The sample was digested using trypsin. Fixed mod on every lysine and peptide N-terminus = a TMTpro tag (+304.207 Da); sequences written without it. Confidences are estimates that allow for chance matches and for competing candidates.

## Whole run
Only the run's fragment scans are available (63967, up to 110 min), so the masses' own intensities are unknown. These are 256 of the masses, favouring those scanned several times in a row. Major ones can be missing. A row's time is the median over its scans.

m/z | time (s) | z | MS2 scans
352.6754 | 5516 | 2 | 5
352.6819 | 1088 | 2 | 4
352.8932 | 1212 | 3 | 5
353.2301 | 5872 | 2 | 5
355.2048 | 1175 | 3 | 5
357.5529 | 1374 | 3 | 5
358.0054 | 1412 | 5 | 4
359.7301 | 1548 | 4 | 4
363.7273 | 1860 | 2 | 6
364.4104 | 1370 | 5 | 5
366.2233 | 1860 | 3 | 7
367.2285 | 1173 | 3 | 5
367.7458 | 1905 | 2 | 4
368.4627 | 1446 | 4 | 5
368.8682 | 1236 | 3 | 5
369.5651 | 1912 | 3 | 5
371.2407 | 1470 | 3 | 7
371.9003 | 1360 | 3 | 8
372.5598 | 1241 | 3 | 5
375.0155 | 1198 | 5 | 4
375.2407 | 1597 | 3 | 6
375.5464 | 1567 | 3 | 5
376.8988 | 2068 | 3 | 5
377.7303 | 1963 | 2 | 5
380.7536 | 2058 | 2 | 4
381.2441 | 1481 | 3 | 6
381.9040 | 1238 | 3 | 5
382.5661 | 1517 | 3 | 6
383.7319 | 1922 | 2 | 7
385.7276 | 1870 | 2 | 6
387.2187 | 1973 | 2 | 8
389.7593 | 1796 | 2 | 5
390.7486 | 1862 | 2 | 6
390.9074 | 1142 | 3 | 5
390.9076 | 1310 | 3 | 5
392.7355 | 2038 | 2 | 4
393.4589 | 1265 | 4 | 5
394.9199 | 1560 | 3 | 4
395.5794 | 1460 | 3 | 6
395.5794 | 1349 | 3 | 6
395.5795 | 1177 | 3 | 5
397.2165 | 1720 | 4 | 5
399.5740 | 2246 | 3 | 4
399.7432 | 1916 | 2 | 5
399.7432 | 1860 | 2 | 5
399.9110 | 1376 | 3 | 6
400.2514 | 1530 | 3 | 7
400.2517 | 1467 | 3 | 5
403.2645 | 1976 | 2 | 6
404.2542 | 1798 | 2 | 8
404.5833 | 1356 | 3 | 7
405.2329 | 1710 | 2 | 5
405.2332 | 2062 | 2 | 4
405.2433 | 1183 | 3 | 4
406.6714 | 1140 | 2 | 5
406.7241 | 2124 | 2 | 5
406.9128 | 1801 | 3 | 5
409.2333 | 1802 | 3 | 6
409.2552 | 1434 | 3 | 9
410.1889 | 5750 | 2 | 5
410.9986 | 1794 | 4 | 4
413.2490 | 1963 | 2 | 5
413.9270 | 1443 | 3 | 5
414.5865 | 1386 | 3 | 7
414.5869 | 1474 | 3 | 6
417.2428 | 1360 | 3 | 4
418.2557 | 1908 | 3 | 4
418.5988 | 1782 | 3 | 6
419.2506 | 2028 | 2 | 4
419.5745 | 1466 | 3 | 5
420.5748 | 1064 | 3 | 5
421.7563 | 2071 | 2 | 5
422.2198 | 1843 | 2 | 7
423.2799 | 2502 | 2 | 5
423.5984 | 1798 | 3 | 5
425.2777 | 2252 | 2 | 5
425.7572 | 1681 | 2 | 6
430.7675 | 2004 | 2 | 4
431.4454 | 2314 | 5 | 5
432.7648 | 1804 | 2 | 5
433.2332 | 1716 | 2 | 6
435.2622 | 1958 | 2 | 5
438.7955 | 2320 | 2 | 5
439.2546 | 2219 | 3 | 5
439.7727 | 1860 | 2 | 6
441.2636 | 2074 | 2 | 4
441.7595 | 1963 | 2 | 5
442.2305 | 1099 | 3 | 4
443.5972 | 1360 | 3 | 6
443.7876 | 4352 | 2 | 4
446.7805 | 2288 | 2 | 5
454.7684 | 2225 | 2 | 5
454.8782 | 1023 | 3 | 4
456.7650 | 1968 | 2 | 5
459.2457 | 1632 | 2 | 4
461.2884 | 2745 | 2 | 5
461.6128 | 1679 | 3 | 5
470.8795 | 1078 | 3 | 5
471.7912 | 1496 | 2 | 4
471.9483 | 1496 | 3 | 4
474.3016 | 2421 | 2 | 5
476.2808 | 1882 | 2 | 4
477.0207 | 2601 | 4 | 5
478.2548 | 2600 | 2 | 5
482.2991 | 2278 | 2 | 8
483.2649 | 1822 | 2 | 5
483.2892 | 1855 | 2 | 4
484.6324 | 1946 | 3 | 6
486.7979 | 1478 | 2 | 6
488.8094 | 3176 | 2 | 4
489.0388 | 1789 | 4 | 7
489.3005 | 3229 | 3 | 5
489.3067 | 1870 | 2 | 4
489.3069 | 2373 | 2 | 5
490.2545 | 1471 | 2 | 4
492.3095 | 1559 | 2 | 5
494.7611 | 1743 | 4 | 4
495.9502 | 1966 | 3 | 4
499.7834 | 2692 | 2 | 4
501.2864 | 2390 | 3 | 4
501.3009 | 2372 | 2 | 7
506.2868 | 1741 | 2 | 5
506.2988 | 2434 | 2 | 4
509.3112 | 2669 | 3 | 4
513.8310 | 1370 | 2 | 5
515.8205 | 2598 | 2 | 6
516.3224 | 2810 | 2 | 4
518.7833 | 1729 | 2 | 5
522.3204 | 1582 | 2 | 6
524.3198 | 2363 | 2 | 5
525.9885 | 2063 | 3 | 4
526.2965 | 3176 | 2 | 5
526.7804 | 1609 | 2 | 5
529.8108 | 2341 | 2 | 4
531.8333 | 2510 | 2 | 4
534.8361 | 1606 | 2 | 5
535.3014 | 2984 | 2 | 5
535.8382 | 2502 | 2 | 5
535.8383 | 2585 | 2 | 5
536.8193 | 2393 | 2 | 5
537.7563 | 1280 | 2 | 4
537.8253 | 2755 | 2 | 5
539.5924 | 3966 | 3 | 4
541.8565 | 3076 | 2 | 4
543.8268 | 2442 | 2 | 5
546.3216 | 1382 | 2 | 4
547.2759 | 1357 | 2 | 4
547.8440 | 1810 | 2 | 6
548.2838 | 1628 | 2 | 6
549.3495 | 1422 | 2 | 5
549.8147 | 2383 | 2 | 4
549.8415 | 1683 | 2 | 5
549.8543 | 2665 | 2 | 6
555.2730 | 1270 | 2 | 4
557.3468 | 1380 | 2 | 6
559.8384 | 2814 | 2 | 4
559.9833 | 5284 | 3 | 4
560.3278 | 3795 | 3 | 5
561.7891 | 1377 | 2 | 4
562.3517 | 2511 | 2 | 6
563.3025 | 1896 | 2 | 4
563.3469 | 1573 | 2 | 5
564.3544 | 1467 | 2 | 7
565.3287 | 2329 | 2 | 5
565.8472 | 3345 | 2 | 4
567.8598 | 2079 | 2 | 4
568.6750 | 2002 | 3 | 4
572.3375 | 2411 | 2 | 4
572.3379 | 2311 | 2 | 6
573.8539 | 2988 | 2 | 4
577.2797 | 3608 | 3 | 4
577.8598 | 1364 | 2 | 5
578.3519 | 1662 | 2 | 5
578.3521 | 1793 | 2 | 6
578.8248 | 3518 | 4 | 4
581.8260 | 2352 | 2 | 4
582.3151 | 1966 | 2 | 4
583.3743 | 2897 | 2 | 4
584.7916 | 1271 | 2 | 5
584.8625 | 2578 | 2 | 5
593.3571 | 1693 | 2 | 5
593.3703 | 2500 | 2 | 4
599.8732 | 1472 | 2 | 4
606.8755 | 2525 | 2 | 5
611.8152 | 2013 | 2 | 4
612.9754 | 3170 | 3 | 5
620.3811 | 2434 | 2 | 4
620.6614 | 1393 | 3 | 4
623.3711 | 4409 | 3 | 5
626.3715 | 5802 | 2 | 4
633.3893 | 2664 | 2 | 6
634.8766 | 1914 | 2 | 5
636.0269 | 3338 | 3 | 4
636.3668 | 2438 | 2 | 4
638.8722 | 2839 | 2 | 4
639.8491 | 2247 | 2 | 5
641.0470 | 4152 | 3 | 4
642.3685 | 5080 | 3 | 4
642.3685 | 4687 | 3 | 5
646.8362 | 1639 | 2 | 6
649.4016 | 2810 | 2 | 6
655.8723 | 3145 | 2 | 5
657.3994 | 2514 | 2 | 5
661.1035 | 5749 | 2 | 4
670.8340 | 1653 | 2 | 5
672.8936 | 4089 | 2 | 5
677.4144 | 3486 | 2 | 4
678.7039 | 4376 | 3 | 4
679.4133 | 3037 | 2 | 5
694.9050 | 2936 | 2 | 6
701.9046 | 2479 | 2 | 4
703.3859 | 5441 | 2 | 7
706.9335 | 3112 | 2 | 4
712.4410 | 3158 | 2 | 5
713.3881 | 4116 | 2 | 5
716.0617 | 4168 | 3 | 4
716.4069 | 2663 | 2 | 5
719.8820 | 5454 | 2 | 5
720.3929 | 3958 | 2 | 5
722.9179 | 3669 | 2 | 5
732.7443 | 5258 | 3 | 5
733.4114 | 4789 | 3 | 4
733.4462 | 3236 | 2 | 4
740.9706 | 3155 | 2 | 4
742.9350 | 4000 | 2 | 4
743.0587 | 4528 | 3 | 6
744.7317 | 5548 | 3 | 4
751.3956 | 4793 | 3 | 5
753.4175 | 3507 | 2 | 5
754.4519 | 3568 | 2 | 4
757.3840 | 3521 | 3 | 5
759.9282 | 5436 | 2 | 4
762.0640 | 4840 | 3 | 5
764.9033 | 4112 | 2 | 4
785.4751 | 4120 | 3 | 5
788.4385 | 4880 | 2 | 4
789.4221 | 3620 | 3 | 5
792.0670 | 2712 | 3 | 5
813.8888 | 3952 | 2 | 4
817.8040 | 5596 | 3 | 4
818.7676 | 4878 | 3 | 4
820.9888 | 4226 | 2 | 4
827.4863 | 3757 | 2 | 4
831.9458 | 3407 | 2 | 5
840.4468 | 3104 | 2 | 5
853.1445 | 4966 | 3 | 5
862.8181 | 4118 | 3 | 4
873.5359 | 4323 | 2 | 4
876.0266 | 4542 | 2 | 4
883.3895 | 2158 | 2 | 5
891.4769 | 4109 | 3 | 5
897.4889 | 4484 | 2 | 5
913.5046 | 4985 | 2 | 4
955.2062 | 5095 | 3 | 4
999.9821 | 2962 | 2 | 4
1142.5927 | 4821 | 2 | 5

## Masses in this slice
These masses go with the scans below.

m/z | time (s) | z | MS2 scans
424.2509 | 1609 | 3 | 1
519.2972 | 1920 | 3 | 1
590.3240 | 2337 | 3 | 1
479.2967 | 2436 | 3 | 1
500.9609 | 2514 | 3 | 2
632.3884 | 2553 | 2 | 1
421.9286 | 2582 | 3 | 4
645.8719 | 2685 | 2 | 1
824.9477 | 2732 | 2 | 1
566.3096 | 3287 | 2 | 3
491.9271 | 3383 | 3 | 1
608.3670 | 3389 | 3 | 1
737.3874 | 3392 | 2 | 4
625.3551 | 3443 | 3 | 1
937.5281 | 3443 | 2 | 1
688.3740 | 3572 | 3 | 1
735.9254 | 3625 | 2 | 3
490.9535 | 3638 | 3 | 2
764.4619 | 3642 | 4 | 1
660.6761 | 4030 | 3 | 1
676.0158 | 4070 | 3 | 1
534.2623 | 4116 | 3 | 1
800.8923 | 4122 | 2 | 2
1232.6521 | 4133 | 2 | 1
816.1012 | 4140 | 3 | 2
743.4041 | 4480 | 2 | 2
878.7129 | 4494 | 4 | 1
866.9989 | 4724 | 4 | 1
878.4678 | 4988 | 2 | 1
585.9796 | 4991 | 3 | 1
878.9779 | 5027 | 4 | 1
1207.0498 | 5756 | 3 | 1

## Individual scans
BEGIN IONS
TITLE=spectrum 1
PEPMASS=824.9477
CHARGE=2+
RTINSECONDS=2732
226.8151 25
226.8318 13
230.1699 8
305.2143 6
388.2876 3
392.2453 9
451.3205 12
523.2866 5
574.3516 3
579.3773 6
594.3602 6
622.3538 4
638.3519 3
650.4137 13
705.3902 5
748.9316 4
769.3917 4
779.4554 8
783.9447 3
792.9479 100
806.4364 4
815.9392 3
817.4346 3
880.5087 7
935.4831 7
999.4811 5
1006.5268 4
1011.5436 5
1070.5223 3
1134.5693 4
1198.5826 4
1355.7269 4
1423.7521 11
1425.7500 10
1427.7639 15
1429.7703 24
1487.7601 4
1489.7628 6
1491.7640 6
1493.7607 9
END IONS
Suggested sequence: SMVM[+15.9949]TEAQK - 0.75; or SM[+15.9949]VMTEAQK - 0.25
What each peak is for the first candidate:
- 305.2143: cleaved tag
- 392.2453: b1+
- 451.3205: y1+
- 523.2866: b2+
- 579.3773: y2+
- 594.3602: a3+
- 622.3538: b3+
- 650.4137: y3+
- 705.3902: b4-CH4SO+
- 769.3917: b4+
- 779.4554: y4+
- 792.9479: prec-CH4SO++
- 806.4364: b5-CH4SO+
- 815.9392: prec-H2O++
- 880.5087: y5+
- 935.4831: b6-CH4SO+
- 999.4811: b6+
- 1070.5223: b7+
- 1198.5826: b8+

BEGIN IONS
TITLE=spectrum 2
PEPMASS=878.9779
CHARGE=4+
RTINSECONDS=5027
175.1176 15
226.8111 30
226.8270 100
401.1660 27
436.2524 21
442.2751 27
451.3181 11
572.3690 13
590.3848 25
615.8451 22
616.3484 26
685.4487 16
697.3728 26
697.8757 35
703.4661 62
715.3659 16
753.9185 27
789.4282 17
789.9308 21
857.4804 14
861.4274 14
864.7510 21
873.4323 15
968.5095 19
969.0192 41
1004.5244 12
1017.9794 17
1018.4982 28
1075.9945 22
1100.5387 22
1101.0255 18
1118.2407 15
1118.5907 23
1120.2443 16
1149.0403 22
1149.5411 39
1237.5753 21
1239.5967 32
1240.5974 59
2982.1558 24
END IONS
Suggested sequence: MREEIAPVYLAPEYKEVISEDIGPR - 0.90
What each peak is:
- 175.1176: y1+
- 436.2524: b1+
- 442.2751: y4+
- 615.8451: b8++
- 616.3484: b8++ M+1
- 697.3728: b9++
- 697.8757: b9++ M+1
- 753.9185: b10++
- 789.4282: b11++
- 789.9308: b11++ M+1
- 968.5095: y14++
- 969.0192: y14++ M+1

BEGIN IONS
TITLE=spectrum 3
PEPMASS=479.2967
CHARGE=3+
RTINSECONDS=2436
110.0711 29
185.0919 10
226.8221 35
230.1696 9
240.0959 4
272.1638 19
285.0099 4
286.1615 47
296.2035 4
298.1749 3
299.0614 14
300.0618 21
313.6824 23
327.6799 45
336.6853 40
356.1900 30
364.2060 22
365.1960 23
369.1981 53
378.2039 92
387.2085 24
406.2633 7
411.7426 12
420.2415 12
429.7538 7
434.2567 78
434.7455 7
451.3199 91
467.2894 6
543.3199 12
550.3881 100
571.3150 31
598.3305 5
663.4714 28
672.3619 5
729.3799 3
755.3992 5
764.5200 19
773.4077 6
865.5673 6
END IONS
Suggested sequence: EHTTIVK - 0.99
What each peak is:
- 110.0711: immonium H
- 286.1615: b2++
- 327.6799: b3-H2O++
- 336.6853: b3++
- 378.2039: b4-H2O++
- 387.2085: b4++
- 406.2633: a1+
- 434.2567: b1+
- 434.7455: b5-H2O++
- 451.3199: y1+
- 543.3199: a2+
- 550.3881: y2+
- 571.3150: b2+
- 663.4714: y3+
- 672.3619: b3+
- 755.3992: b4-H2O+
- 764.5200: y4+
- 773.4077: b4+
- 865.5673: y5+

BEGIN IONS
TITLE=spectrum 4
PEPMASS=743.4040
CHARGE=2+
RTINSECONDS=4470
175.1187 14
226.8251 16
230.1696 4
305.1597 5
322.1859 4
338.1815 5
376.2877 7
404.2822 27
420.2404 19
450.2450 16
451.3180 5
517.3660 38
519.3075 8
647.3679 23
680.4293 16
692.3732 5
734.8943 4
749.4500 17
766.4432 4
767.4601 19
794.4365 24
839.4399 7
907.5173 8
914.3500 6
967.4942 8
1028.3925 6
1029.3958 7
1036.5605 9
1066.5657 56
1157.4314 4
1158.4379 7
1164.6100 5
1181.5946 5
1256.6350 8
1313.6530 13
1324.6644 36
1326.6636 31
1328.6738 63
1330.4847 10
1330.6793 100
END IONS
Suggested sequence: DVQFIEQFR - 0.99
What each peak is:
- 175.1187: y1+
- 305.1597: y2-NH3+
- 322.1859: y2+
- 420.2404: b1+
- 450.2450: y3+
- 519.3075: b2+
- 647.3679: b3+
- 692.3732: y5+
- 734.8943: prec-NH3++
- 766.4432: a4+
- 794.4365: b4+
- 839.4399: y6+
- 907.5173: b5+
- 967.4942: y7+
- 1036.5605: b6+
- 1066.5657: y8+
- 1164.6100: b7+

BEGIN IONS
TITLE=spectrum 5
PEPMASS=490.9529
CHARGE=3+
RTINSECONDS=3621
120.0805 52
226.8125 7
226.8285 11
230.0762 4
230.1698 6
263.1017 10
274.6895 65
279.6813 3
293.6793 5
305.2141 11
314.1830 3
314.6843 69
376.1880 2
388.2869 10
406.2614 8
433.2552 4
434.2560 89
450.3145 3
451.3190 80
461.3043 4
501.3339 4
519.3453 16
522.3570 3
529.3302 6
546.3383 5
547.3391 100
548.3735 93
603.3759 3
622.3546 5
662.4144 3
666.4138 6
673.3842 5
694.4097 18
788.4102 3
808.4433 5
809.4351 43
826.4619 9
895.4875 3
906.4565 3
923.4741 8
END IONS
Suggested sequence: EIFDNPK - 0.99
What each peak is:
- 120.0805: immonium F
- 230.0762: int. DN
- 263.1017: int. FD
- 274.6895: y2++
- 305.2141: cleaved tag
- 376.1880: int. IFD
- 406.2614: a1+
- 434.2560: b1+
- 451.3190: y1+
- 519.3453: a2+
- 529.3302: b2-H2O+
- 547.3391: b2+
- 548.3735: y2+
- 662.4144: y3+
- 666.4138: a3+
- 694.4097: b3+
- 809.4351: b4+
- 895.4875: a5+
- 906.4565: b5-NH3+
- 923.4741: b5+

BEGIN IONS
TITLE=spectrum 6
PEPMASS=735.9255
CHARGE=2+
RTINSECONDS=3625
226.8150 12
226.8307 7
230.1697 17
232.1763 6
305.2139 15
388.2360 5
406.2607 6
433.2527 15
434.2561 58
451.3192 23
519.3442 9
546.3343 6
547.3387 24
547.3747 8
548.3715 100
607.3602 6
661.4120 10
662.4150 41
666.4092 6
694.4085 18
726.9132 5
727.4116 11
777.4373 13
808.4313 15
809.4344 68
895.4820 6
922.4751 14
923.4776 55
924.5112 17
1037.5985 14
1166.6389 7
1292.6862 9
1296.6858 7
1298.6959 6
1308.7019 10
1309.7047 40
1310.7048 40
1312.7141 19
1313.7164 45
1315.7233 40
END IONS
The same neutral mass as scan 5, at another charge and at about the same time. Recurring here: that scan's b1+, b2+, b3+, b4+, b5+, y1+, y2+ and y3+.
Suggested sequence: EIFDNPK - 0.99
What each peak is:
- 305.2139: cleaved tag
- 406.2607: a1+
- 434.2561: b1+
- 451.3192: y1+
- 519.3442: a2+
- 547.3387: b2+
- 548.3715: y2+
- 662.4150: y3+
- 666.4092: a3+
- 694.4085: b3+
- 726.9132: prec-H2O++
- 727.4116: prec-NH3++
- 777.4373: y4+
- 809.4344: b4+
- 895.4820: a5+
- 923.4776: b5+
- 924.5112: y5+
- 1037.5985: y6+

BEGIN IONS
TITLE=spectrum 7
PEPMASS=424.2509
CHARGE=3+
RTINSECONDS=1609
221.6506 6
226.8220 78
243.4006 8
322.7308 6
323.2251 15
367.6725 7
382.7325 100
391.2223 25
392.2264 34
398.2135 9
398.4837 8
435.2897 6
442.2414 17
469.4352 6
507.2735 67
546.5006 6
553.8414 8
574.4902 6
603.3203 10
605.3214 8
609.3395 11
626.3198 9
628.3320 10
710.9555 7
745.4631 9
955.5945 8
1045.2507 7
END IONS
Suggested sequence: unassigned

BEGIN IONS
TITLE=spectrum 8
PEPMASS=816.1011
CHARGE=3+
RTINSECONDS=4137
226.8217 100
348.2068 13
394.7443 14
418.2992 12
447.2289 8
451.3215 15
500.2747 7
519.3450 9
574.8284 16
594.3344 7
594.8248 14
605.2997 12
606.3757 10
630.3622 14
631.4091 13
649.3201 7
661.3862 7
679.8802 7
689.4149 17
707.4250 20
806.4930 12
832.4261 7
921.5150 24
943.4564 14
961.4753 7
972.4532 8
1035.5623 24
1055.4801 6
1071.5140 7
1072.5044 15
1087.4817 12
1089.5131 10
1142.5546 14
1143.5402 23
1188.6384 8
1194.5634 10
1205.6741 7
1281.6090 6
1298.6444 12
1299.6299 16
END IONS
Suggested sequence: unassigned

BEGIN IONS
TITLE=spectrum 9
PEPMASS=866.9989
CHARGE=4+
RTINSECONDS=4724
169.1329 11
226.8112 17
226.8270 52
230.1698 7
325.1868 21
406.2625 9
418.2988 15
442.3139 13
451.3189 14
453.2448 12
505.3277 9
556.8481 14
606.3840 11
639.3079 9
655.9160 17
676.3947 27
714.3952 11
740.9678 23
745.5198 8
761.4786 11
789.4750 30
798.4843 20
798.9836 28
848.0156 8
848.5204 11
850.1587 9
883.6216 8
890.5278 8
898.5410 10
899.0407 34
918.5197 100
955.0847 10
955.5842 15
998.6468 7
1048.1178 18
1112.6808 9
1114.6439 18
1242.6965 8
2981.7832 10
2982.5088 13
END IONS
Suggested sequence: TVNGLEPVQQGEITVDGIVVNDKK - 0.99
What each peak is:
- 325.1868: int. PVQ
- 406.2625: b1+
- 442.3139: y2++
- 451.3189: y1+
- 453.2448: int. PVQQ
- 505.3277: b2+
- 556.8481: y4++
- 606.3840: y5++
- 639.3079: int. PVQQGE
- 655.9160: y6++
- 676.3947: b4+
- 740.9678: y8++
- 761.4786: a5+
- 789.4750: b5+
- 798.4843: y9++
- 798.9836: y9++ M+1
- 848.0156: y10++
- 848.5204: y10++ M+1
- 883.6216: y2+
- 890.5278: a6+
- 898.5410: y11++
- 918.5197: b6+
- 955.0847: y12++
- 955.5842: y12++ M+1
- 998.6468: y3+
- 1048.1178: y14++
- 1112.6808: y4+
- 1114.6439: b8+
- 1242.6965: b9+

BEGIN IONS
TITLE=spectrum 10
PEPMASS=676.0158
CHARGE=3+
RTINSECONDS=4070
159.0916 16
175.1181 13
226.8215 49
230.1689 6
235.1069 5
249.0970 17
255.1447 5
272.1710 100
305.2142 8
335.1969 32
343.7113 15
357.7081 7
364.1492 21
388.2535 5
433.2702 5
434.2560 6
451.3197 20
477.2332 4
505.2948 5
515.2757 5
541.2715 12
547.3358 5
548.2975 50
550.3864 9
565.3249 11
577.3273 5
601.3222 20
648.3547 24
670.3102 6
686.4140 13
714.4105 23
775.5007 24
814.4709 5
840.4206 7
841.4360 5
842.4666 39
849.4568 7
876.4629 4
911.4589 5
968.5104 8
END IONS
Suggested sequence: AD[-18.0106]QIQWSAGIEPGDPR - 0.85
What each peak is:
- 159.0916: immonium W
- 175.1181: y1+
- 255.1447: y2-NH3+
- 272.1710: y2+
- 305.2142: cleaved tag
- 541.2715: y5+
- 601.3222: b3+
- 670.3102: y6+
- 686.4140: a4+
- 714.4105: b4+
- 814.4709: a5+
- 840.4206: y8+
- 842.4666: b5+
- 911.4589: y9+

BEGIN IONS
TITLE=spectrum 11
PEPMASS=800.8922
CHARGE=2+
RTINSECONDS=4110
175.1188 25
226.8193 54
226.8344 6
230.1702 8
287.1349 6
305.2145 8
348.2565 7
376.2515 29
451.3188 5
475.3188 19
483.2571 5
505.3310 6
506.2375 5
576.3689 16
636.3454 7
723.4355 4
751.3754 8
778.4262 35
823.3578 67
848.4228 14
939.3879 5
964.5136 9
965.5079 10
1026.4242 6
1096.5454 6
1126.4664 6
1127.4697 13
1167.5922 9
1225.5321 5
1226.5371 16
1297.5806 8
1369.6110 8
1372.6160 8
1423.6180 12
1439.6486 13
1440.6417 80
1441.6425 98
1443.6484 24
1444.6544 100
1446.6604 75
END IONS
Suggested sequence: AVTSDWMAMER - 0.99
What each peak is:
- 175.1188: y1+
- 287.1349: y2-NH3+
- 305.2145: cleaved tag
- 348.2565: a1+
- 376.2515: b1+
- 475.3188: b2+
- 506.2375: y4+
- 576.3689: b3+
- 778.4262: b5+
- 823.3578: y6+
- 964.5136: b6+
- 1126.4664: y9+
- 1225.5321: y10+

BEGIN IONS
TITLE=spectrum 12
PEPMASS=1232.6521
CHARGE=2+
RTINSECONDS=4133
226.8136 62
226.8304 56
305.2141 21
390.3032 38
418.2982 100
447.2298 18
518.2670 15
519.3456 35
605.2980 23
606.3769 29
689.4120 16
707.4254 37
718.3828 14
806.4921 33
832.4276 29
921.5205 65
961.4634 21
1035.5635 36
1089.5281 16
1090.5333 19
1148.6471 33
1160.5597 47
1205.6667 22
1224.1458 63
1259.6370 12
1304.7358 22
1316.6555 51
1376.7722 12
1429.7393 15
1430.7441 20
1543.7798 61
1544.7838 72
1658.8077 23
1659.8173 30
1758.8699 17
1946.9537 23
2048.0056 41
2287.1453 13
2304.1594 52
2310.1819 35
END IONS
Suggested sequence: LTSTVDNLGVAQENLSAANSR - 0.99
What each peak is:
- 305.2141: cleaved tag
- 390.3032: a1+
- 418.2982: b1+
- 447.2298: y4+
- 518.2670: y5+
- 519.3456: b2+
- 605.2980: y6+
- 606.3769: b3+
- 689.4120: b4-H2O+
- 707.4254: b4+
- 718.3828: y7+
- 806.4921: b5+
- 832.4276: y8+
- 921.5205: b6+
- 961.4634: y9+
- 1035.5635: b7+
- 1089.5281: y10+
- 1090.5333: y10+ M+1
- 1148.6471: b8+
- 1160.5597: y11+
- 1205.6667: b9+
- 1224.1458: prec-NH3++
- 1259.6370: y12+
- 1304.7358: b10+
- 1316.6555: y13+
- 1429.7393: y14+
- 1430.7441: y14+ M+1
- 1543.7798: y15+
- 1544.7838: y15+ M+1
- 1658.8077: y16+
- 1659.8173: y16+ M+1

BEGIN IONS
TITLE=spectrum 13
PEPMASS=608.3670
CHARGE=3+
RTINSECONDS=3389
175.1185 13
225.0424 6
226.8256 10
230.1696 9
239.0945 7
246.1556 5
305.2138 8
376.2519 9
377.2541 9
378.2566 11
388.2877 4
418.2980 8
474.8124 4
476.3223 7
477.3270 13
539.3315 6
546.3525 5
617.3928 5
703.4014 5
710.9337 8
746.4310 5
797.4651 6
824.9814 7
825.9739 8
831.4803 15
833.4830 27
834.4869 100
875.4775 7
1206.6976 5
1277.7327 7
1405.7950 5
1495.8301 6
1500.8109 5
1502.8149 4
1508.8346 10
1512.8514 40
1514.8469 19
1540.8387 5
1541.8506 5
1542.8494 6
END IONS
Suggested sequence: LQAEELKVER - 0.99
What each peak is:
- 175.1185: y1+
- 305.2138: cleaved tag
- 418.2980: b1+
- 474.8124: y5++
- 539.3315: y6++
- 546.3525: b2+
- 617.3928: b3+
- 703.4014: y9++
- 710.9337: b7++
- 746.4310: b4+
- 875.4775: b5+
- 1206.6976: y7+
- 1277.7327: y8+
- 1405.7950: y9+

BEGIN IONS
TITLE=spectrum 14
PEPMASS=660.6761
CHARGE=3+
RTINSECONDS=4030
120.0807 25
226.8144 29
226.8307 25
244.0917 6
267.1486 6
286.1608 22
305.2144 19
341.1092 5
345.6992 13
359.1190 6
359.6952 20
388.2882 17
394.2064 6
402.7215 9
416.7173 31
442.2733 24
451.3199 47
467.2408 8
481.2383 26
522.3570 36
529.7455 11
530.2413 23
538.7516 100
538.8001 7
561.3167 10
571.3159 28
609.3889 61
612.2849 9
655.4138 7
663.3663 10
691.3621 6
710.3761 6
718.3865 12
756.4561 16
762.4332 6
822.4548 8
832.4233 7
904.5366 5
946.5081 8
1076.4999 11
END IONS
Suggested sequence: HEFNEDFFSAK isolated at M+1 - 0.99
What each peak is:
- 120.0807: immonium F
- 244.0917: int. NE
- 286.1608: b2++
- 305.2144: cleaved tag
- 341.1092: int. NED-H2O
- 359.1190: int. NED
- 359.6952: b3++
- 416.7173: b4++
- 442.2733: b1+
- 451.3199: y1+
- 481.2383: b5++
- 522.3570: y2+
- 529.7455: b6-H2O++
- 530.2413: b6-NH3++
- 538.7516: b6++
- 571.3159: b2+
- 609.3889: y3+
- 612.2849: b7++
- 718.3865: b3+
- 756.4561: y4+
- 832.4233: b4+
- 1076.4999: b6+

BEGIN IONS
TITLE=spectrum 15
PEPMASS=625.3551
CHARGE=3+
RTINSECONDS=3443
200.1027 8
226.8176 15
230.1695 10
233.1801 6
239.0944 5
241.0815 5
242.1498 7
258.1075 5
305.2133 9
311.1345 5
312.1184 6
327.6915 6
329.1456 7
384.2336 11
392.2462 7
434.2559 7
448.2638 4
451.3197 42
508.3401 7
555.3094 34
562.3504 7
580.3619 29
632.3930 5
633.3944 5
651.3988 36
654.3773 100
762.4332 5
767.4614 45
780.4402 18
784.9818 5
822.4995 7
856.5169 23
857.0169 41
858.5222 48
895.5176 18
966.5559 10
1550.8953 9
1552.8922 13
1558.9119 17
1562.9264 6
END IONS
Suggested sequence: SYVLQAQEAEK - 0.99
What each peak is:
- 200.1027: int. QA
- 242.1498: int. LQ
- 258.1075: int. QE
- 305.2133: cleaved tag
- 311.1345: int. AQE-H2O
- 329.1456: int. AQE
- 392.2462: b1+
- 451.3197: y1+
- 555.3094: b2+
- 562.3504: y2-H2O+
- 580.3619: y2+
- 633.3944: y3-H2O+
- 651.3988: y3+
- 654.3773: b3+
- 762.4332: y4-H2O+
- 767.4614: b4+
- 780.4402: y4+
- 895.5176: b5+
- 966.5559: b6+

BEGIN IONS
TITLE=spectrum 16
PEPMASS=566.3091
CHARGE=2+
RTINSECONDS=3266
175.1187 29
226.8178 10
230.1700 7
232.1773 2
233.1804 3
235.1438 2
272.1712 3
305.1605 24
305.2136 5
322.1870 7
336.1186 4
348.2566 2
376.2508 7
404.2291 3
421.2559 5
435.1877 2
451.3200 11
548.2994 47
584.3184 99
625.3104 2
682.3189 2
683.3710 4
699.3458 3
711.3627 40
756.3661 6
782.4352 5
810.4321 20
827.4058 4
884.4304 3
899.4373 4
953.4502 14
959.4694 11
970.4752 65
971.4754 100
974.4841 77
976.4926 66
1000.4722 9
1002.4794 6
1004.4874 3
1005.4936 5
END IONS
Suggested sequence: AGDYVFR - 0.99
What each peak is:
- 175.1187: y1+
- 305.1605: y2-NH3+
- 305.2136: cleaved tag
- 322.1870: y2+
- 336.1186: int. GDY
- 348.2566: a1+
- 376.2508: b1+
- 404.2291: y3-NH3+
- 421.2559: y3+
- 435.1877: int. GDYV
- 548.2994: b3+
- 584.3184: y4+
- 682.3189: y5-NH3+
- 683.3710: a4+
- 699.3458: y5+
- 711.3627: b4+
- 756.3661: y6+
- 782.4352: a5+
- 810.4321: b5+

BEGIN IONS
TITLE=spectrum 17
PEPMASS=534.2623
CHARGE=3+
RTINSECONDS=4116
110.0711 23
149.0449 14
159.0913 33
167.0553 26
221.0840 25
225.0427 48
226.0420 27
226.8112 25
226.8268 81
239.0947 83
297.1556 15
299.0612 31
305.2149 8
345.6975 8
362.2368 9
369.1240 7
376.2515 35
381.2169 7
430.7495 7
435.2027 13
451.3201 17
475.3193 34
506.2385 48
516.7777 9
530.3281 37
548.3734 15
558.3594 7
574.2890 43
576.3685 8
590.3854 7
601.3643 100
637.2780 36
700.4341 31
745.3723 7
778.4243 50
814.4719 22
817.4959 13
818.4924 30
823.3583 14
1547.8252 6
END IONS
Same neutral mass as scan 11, in a different charge state and at about the same time. The peaks in common include that scan's b1+, b2+, b3+, b5+, y4+ and y6+.
Suggested sequence: AVTSDWMAMER - 0.99
What each peak is:
- 159.0913: immonium W
- 305.2149: cleaved tag
- 376.2515: b1+
- 435.2027: y3+
- 475.3193: b2+
- 506.2385: y4+
- 548.3734: a3+
- 558.3594: b3-H2O+
- 576.3685: b3+
- 637.2780: y5+
- 778.4243: b5+
- 823.3583: y6+

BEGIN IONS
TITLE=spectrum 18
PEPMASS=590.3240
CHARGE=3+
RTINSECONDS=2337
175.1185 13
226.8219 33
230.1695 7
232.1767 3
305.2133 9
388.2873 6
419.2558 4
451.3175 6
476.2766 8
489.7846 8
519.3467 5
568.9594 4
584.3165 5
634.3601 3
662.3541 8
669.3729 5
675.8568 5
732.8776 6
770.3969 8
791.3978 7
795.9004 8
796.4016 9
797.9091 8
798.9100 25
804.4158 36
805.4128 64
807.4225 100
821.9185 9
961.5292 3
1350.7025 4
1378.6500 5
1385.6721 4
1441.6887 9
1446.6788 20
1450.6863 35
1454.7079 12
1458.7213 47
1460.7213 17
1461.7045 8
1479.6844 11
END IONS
Suggested sequence: NGWENKQER - 0.90
What each peak is:
- 175.1185: y1+
- 305.2133: cleaved tag
- 419.2558: b1+
- 476.2766: b2+
- 489.7846: y5++
- 584.3165: prec-H2O+++
- 634.3601: a3+
- 662.3541: b3+
- 669.3729: b6++
- 675.8568: y8++
- 791.3978: b4+
- 961.5292: y5-NH3+
- 1350.7025: y8+

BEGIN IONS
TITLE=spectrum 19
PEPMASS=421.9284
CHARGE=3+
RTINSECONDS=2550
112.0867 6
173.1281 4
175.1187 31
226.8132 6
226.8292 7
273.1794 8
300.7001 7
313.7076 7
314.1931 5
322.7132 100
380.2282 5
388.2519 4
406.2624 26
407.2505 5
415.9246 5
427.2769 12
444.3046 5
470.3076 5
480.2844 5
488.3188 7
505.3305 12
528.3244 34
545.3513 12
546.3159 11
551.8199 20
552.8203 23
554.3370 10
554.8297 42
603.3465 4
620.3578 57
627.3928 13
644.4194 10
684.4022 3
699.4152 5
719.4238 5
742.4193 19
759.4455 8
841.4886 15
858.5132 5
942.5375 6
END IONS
Suggested sequence: TVDVTIRR - 0.99
What each peak is:
- 112.0867: immonium R-NH3
- 175.1187: y1+
- 273.1794: y4++
- 313.7076: y5-H2O++
- 314.1931: y2-NH3+
- 322.7132: y5++
- 380.2282: y6++
- 406.2624: b1+
- 415.9246: prec-H2O+++
- 427.2769: y3-NH3+
- 444.3046: y3+
- 470.3076: int. VTIR
- 505.3305: b2+
- 528.3244: y4-NH3+
- 545.3513: y4+
- 620.3578: b3+
- 627.3928: y5-NH3+
- 644.4194: y5+
- 719.4238: b4+
- 742.4193: y6-NH3+
- 759.4455: y6+
- 841.4886: y7-NH3+
- 858.5132: y7+

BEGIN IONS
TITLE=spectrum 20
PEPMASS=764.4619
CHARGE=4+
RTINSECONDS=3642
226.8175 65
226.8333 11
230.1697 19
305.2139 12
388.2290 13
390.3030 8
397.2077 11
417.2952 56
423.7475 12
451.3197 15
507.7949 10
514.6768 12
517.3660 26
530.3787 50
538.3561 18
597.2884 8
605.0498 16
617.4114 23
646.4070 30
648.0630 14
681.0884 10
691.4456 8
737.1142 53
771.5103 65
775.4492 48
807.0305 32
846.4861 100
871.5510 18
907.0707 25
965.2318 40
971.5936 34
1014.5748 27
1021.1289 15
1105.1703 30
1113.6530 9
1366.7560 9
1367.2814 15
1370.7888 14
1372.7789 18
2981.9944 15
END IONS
Suggested sequence: LVEEAPAVEAEAPKKEK - 0.99
What each peak is:
- 305.2139: cleaved tag
- 390.3030: a1+
- 397.2077: int. PAVE
- 451.3197: y1+
- 514.6768: y5+++
- 517.3660: b2+
- 538.3561: y6+++
- 597.2884: int. PAVEAE
- 605.0498: y8+++
- 646.4070: b3+
- 648.0630: y9+++
- 681.0884: y10+++
- 737.1142: y12+++
- 771.5103: y5++
- 775.4492: b4+
- 807.0305: y6++
- 846.4861: b5+
- 871.5510: y7++
- 907.0707: y8++
- 971.5936: y9++
- 1014.5748: b7+
- 1021.1289: y10++
- 1105.1703: y12++
- 1113.6530: b8+

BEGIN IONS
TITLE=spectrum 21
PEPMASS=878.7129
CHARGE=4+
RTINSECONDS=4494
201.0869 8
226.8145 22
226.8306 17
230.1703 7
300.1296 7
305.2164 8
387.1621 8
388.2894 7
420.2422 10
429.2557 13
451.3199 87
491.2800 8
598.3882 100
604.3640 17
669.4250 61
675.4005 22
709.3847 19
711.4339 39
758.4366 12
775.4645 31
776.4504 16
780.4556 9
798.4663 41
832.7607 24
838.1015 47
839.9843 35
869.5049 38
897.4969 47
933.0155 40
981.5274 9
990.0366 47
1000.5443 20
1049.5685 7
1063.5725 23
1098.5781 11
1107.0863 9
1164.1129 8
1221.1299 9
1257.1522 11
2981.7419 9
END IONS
Suggested sequence: DAIATVNKQEDANFSNNAMAEAFK - 0.99
What each peak is:
- 201.0869: int. AE
- 300.1296: int. NNA
- 305.2164: cleaved tag
- 387.1621: int. SNNA
- 420.2422: b1+
- 451.3199: y1+
- 491.2800: b2+
- 598.3882: y2+
- 604.3640: b3+
- 669.4250: y3+
- 675.4005: b4+
- 711.4339: b8++
- 758.4366: b5-H2O+
- 775.4645: b9++
- 776.4504: b5+
- 780.4556: y4-H2O+
- 798.4663: y4+
- 839.9843: b10++
- 869.5049: y5+
- 897.4969: b11++
- 933.0155: b12++
- 981.5274: b13-NH3++
- 990.0366: b13++
- 1000.5443: y6+
- 1063.5725: b14++
- 1098.5781: b15-NH3++
- 1107.0863: b15++
- 1164.1129: b16++
- 1221.1299: b17++

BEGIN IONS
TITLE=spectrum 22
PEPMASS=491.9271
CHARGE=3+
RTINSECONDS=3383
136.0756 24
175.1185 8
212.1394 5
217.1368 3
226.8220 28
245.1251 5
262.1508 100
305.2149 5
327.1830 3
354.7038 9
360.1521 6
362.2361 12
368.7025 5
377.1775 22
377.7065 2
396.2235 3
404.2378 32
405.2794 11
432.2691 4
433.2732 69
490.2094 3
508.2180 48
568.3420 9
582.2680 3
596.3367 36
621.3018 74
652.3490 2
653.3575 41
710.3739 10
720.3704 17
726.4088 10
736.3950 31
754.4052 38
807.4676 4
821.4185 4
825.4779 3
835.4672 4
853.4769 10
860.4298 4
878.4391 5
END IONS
Suggested sequence: GAYGTVIMDSR - 0.99
What each peak is:
- 136.0756: immonium Y
- 175.1185: y1+
- 245.1251: y2-NH3+
- 262.1508: y2+
- 305.2149: cleaved tag
- 360.1521: y3-NH3+
- 362.2361: b1+
- 377.1775: y3+
- 405.2794: a2+
- 433.2732: b2+
- 490.2094: y4-H2O+
- 508.2180: y4+
- 568.3420: a3+
- 596.3367: b3+
- 621.3018: y5+
- 653.3575: b4+
- 720.3704: y6+
- 726.4088: a5+
- 736.3950: b5-H2O+
- 754.4052: b5+
- 821.4185: y7+
- 825.4779: a6+
- 835.4672: b6-H2O+
- 853.4769: b6+
- 860.4298: y8-H2O+
- 878.4391: y8+

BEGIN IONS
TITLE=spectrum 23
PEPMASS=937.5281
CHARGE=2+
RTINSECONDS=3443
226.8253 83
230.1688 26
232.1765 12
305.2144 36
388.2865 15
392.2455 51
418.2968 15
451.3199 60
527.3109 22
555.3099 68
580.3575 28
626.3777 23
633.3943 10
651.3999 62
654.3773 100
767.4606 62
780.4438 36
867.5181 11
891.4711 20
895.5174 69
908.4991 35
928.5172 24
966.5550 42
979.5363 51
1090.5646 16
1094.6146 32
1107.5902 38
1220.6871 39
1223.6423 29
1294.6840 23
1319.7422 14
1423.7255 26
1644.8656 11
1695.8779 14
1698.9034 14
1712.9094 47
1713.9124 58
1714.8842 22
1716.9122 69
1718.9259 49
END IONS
Same neutral mass as scan 15, at another charge and at about the same time. Recurring here: scan 15's b3+, b4+, b5+, b6+, y1+, y2+, y3+ and y4+.
Suggested sequence: SYVLQAQEAEK - 0.99
What each peak is:
- 305.2144: cleaved tag
- 392.2455: b1+
- 451.3199: y1+
- 527.3109: a2+
- 555.3099: b2+
- 580.3575: y2+
- 626.3777: a3+
- 633.3943: y3-H2O+
- 651.3999: y3+
- 654.3773: b3+
- 767.4606: b4+
- 780.4438: y4+
- 867.5181: a5+
- 891.4711: y5-NH3+
- 895.5174: b5+
- 908.4991: y5+
- 928.5172: prec-H2O++
- 966.5550: b6+
- 979.5363: y6+
- 1090.5646: y7-NH3+
- 1094.6146: b7+
- 1107.5902: y7+
- 1220.6871: y8+
- 1223.6423: b8+
- 1294.6840: b9+
- 1319.7422: y9+
- 1423.7255: b10+

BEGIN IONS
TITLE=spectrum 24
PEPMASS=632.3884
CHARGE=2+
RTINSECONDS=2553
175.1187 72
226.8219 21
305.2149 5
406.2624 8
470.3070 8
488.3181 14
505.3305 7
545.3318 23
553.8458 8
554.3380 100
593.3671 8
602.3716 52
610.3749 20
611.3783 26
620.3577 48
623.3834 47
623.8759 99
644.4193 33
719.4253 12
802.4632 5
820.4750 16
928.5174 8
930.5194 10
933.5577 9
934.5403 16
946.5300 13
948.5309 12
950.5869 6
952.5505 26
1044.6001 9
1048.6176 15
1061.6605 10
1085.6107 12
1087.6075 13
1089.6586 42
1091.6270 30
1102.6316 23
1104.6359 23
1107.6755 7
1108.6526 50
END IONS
Same neutral mass as scan 19, at another charge and at about the same time. Recurring here: scan 19's b1+, b2+, b3+, b4+, y1+ and y5+.
Suggested sequence: TVDVTIRR - 0.99
What each peak is:
- 175.1187: y1+
- 305.2149: cleaved tag
- 406.2624: b1+
- 470.3070: int. VTIR
- 505.3305: b2+
- 545.3318: b7++
- 620.3577: b3+
- 623.3834: prec-H2O++
- 623.8759: prec-NH3++
- 644.4193: y5+
- 719.4253: b4+
- 802.4632: b5-H2O+
- 820.4750: b5+
- 933.5577: b6+
- 1061.6605: a7+
- 1089.6586: b7+

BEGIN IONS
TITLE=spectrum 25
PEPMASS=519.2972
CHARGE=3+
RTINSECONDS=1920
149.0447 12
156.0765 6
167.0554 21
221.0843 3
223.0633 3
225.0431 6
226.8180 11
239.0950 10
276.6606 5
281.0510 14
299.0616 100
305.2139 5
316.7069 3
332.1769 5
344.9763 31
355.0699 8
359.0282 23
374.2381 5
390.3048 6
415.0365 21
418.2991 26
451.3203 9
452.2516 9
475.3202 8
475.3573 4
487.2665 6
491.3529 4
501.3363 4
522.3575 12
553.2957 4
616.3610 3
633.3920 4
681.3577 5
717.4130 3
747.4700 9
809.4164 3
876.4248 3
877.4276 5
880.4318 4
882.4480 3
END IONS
Suggested sequence: M[+15.9949]TQQPQAK - 0.90
What each peak is:
- 305.2139: cleaved tag
- 374.2381: y4++
- 451.3203: y1+
- 452.2516: b1+
- 522.3575: y2+
- 553.2957: b2+
- 633.3920: y3-NH3+
- 681.3577: b3+
- 747.4700: y4+
- 809.4164: b4+

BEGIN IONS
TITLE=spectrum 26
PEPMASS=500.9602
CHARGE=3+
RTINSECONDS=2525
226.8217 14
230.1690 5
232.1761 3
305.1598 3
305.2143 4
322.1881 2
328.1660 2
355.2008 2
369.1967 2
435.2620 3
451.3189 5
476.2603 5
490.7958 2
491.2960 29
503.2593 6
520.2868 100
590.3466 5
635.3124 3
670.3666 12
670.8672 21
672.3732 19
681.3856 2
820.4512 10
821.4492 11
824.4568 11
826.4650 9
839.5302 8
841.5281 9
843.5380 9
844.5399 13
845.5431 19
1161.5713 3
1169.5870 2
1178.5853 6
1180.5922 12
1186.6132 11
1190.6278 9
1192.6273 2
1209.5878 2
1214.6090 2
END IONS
Suggested sequence: KEDPTFR - 0.85
What each peak is:
- 305.1598: y2-NH3+
- 305.2143: cleaved tag
- 322.1881: y2+
- 491.2960: b3++
- 503.2593: y4-NH3+
- 520.2868: y4+
- 590.3466: b5++
- 635.3124: y5+

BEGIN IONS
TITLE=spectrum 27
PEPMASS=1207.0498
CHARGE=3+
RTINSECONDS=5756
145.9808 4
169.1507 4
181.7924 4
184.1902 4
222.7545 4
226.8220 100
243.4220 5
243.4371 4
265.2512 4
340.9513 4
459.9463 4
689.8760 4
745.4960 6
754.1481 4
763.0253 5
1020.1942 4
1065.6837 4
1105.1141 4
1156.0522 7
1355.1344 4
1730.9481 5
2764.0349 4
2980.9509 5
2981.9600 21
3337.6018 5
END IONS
Suggested sequence: unassigned

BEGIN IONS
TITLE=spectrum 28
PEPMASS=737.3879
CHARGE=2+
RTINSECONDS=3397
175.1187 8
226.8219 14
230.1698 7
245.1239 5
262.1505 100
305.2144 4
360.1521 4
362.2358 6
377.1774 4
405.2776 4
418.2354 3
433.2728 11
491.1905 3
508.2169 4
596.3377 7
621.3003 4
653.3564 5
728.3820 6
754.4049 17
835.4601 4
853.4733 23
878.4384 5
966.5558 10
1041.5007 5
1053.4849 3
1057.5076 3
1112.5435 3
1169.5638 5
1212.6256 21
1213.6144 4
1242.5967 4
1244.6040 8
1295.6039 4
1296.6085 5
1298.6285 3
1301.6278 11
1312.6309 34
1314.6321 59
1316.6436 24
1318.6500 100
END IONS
Same neutral mass as scan 22, in a different charge state and at about the same time. Shared peaks include scan 22's b5+, b6+, y1+, y2+, y3+, y4+, y5+ and y8+.
Suggested sequence: GAYGTVIMDSR - 0.99
What each peak is:
- 175.1187: y1+
- 245.1239: y2-NH3+
- 262.1505: y2+
- 305.2144: cleaved tag
- 360.1521: y3-NH3+
- 362.2358: b1+
- 377.1774: y3+
- 405.2776: a2+
- 433.2728: b2+
- 491.1905: y4-NH3+
- 508.2169: y4+
- 596.3377: b3+
- 621.3003: y5+
- 653.3564: b4+
- 728.3820: prec-H2O++
- 754.4049: b5+
- 835.4601: b6-H2O+
- 853.4733: b6+
- 878.4384: y8+
- 966.5558: b7+
- 1041.5007: y9+
- 1112.5435: y10+
- 1212.6256: b9+

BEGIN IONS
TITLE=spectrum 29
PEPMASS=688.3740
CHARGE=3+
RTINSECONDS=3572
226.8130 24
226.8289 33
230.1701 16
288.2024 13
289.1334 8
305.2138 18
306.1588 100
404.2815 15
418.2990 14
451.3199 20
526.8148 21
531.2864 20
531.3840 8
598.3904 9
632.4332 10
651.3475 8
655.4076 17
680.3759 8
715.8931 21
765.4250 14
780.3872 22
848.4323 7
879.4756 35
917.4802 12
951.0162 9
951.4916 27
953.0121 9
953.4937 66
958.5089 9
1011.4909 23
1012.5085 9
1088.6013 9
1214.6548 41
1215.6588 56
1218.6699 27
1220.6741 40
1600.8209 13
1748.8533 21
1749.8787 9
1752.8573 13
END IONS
Suggested sequence: AKEDYSGAVLDMR - 0.99
What each peak is:
- 289.1334: y2-NH3+
- 305.2138: cleaved tag
- 306.1588: y2+
- 526.8148: b4++
- 680.3759: b7++
- 715.8931: b8++
- 765.4250: b9++
- 848.4323: y8+
- 879.4756: b11++
- 1011.4909: y9+

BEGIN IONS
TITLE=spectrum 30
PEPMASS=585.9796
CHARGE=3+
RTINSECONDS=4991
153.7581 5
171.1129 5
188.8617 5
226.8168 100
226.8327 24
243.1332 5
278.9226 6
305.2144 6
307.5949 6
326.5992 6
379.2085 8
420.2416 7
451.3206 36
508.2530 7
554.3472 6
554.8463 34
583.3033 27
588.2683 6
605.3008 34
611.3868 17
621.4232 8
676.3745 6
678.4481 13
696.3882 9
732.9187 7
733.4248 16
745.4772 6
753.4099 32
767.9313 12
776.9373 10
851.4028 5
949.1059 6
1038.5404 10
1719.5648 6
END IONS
Suggested sequence: N[+0.9840]YLGIDGIPEFGR - 0.99
What each peak is:
- 305.2144: cleaved tag
- 379.2085: y3+
- 420.2416: b1+
- 508.2530: y4+
- 583.3033: b2+
- 605.3008: y5+
- 696.3882: b3+
- 753.4099: b4+
- 1038.5404: b7+

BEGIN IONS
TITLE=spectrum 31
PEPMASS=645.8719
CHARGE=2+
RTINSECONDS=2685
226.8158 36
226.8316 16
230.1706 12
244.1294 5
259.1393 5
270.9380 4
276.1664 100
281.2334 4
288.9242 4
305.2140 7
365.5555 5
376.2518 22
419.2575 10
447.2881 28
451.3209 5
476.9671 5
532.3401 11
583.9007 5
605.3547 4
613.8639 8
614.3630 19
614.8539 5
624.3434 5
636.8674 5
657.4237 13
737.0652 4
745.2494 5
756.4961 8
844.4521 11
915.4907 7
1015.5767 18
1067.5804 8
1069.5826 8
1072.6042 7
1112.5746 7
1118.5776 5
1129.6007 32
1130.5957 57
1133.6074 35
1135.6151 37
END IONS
Suggested sequence: AAPLVSGN[+0.9840]TR - 0.99
What each peak is:
- 244.1294: int. VSG
- 259.1393: y2-NH3+
- 276.1664: y2+
- 305.2140: cleaved tag
- 376.2518: b1+
- 447.2881: b2+
- 636.8674: prec-H2O++
- 657.4237: b4+
- 756.4961: b5+
- 844.4521: y8+
- 915.4907: y9+
- 1015.5767: b8+

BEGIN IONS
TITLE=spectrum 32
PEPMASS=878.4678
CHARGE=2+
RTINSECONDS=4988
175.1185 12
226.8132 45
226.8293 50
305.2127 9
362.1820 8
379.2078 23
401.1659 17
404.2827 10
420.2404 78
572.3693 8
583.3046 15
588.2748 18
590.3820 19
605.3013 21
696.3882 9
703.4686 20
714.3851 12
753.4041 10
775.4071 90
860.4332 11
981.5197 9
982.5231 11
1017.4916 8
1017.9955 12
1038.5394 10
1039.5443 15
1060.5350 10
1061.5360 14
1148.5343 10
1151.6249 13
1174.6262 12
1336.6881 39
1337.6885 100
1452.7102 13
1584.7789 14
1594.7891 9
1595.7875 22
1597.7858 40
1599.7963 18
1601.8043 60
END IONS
Same neutral mass as scan 30, at another charge and at about the same time. Recurring here: that scan's b1+, b2+, b3+, b4+, b7+, y3+ and y5+.
Suggested sequence: N[+0.9840]YLGIDGIPEFGR - 0.99
What each peak is:
- 175.1185: y1+
- 305.2127: cleaved tag
- 362.1820: y3-NH3+
- 379.2078: y3+
- 420.2404: b1+
- 583.3046: b2+
- 588.2748: y5-NH3+
- 605.3013: y5+
- 696.3882: b3+
- 753.4041: b4+
- 775.4071: y7+
- 981.5197: b6+
- 1038.5394: b7+
- 1060.5350: y10+
- 1151.6249: b8+
- 1336.6881: y12+

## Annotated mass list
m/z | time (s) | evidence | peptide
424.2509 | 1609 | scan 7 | unassigned
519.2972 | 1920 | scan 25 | M[+15.9949]TQQPQAK
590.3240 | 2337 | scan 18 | NGWENKQER
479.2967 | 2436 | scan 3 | EHTTIVK
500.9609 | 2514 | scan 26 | KEDPTFR
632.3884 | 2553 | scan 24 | TVDVTIRR
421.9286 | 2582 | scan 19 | TVDVTIRR
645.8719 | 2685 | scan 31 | AAPLVSGN[+0.9840]TR
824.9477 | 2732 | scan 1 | SMVM[+15.9949]TEAQK (site uncertain)
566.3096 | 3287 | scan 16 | AGDYVFR
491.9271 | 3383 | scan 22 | GAYGTVIMDSR
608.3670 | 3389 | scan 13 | LQAEELKVER
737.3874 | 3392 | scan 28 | GAYGTVIMDSR
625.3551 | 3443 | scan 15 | SYVLQAQEAEK
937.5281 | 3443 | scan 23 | SYVLQAQEAEK
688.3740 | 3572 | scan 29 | AKEDYSGAVLDMR
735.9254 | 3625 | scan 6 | EIFDNPK
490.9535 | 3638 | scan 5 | EIFDNPK
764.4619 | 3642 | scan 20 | LVEEAPAVEAEAPKKEK
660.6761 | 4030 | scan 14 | HEFNEDFFSAK isolated at M+1
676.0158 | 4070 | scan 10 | AD[-18.0106]QIQWSAGIEPGDPR
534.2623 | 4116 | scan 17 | AVTSDWMAMER
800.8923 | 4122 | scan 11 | AVTSDWMAMER
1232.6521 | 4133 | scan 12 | LTSTVDNLGVAQENLSAANSR
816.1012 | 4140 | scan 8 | unassigned
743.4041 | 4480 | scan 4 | DVQFIEQFR
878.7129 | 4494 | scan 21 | DAIATVNKQEDANFSNNAMAEAFK
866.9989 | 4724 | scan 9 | TVNGLEPVQQGEITVDGIVVNDKK
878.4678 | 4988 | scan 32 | N[+0.9840]YLGIDGIPEFGR
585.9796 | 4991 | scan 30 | N[+0.9840]YLGIDGIPEFGR
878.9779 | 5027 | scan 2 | MREEIAPVYLAPEYKEVISEDIGPR
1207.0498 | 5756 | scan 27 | unassigned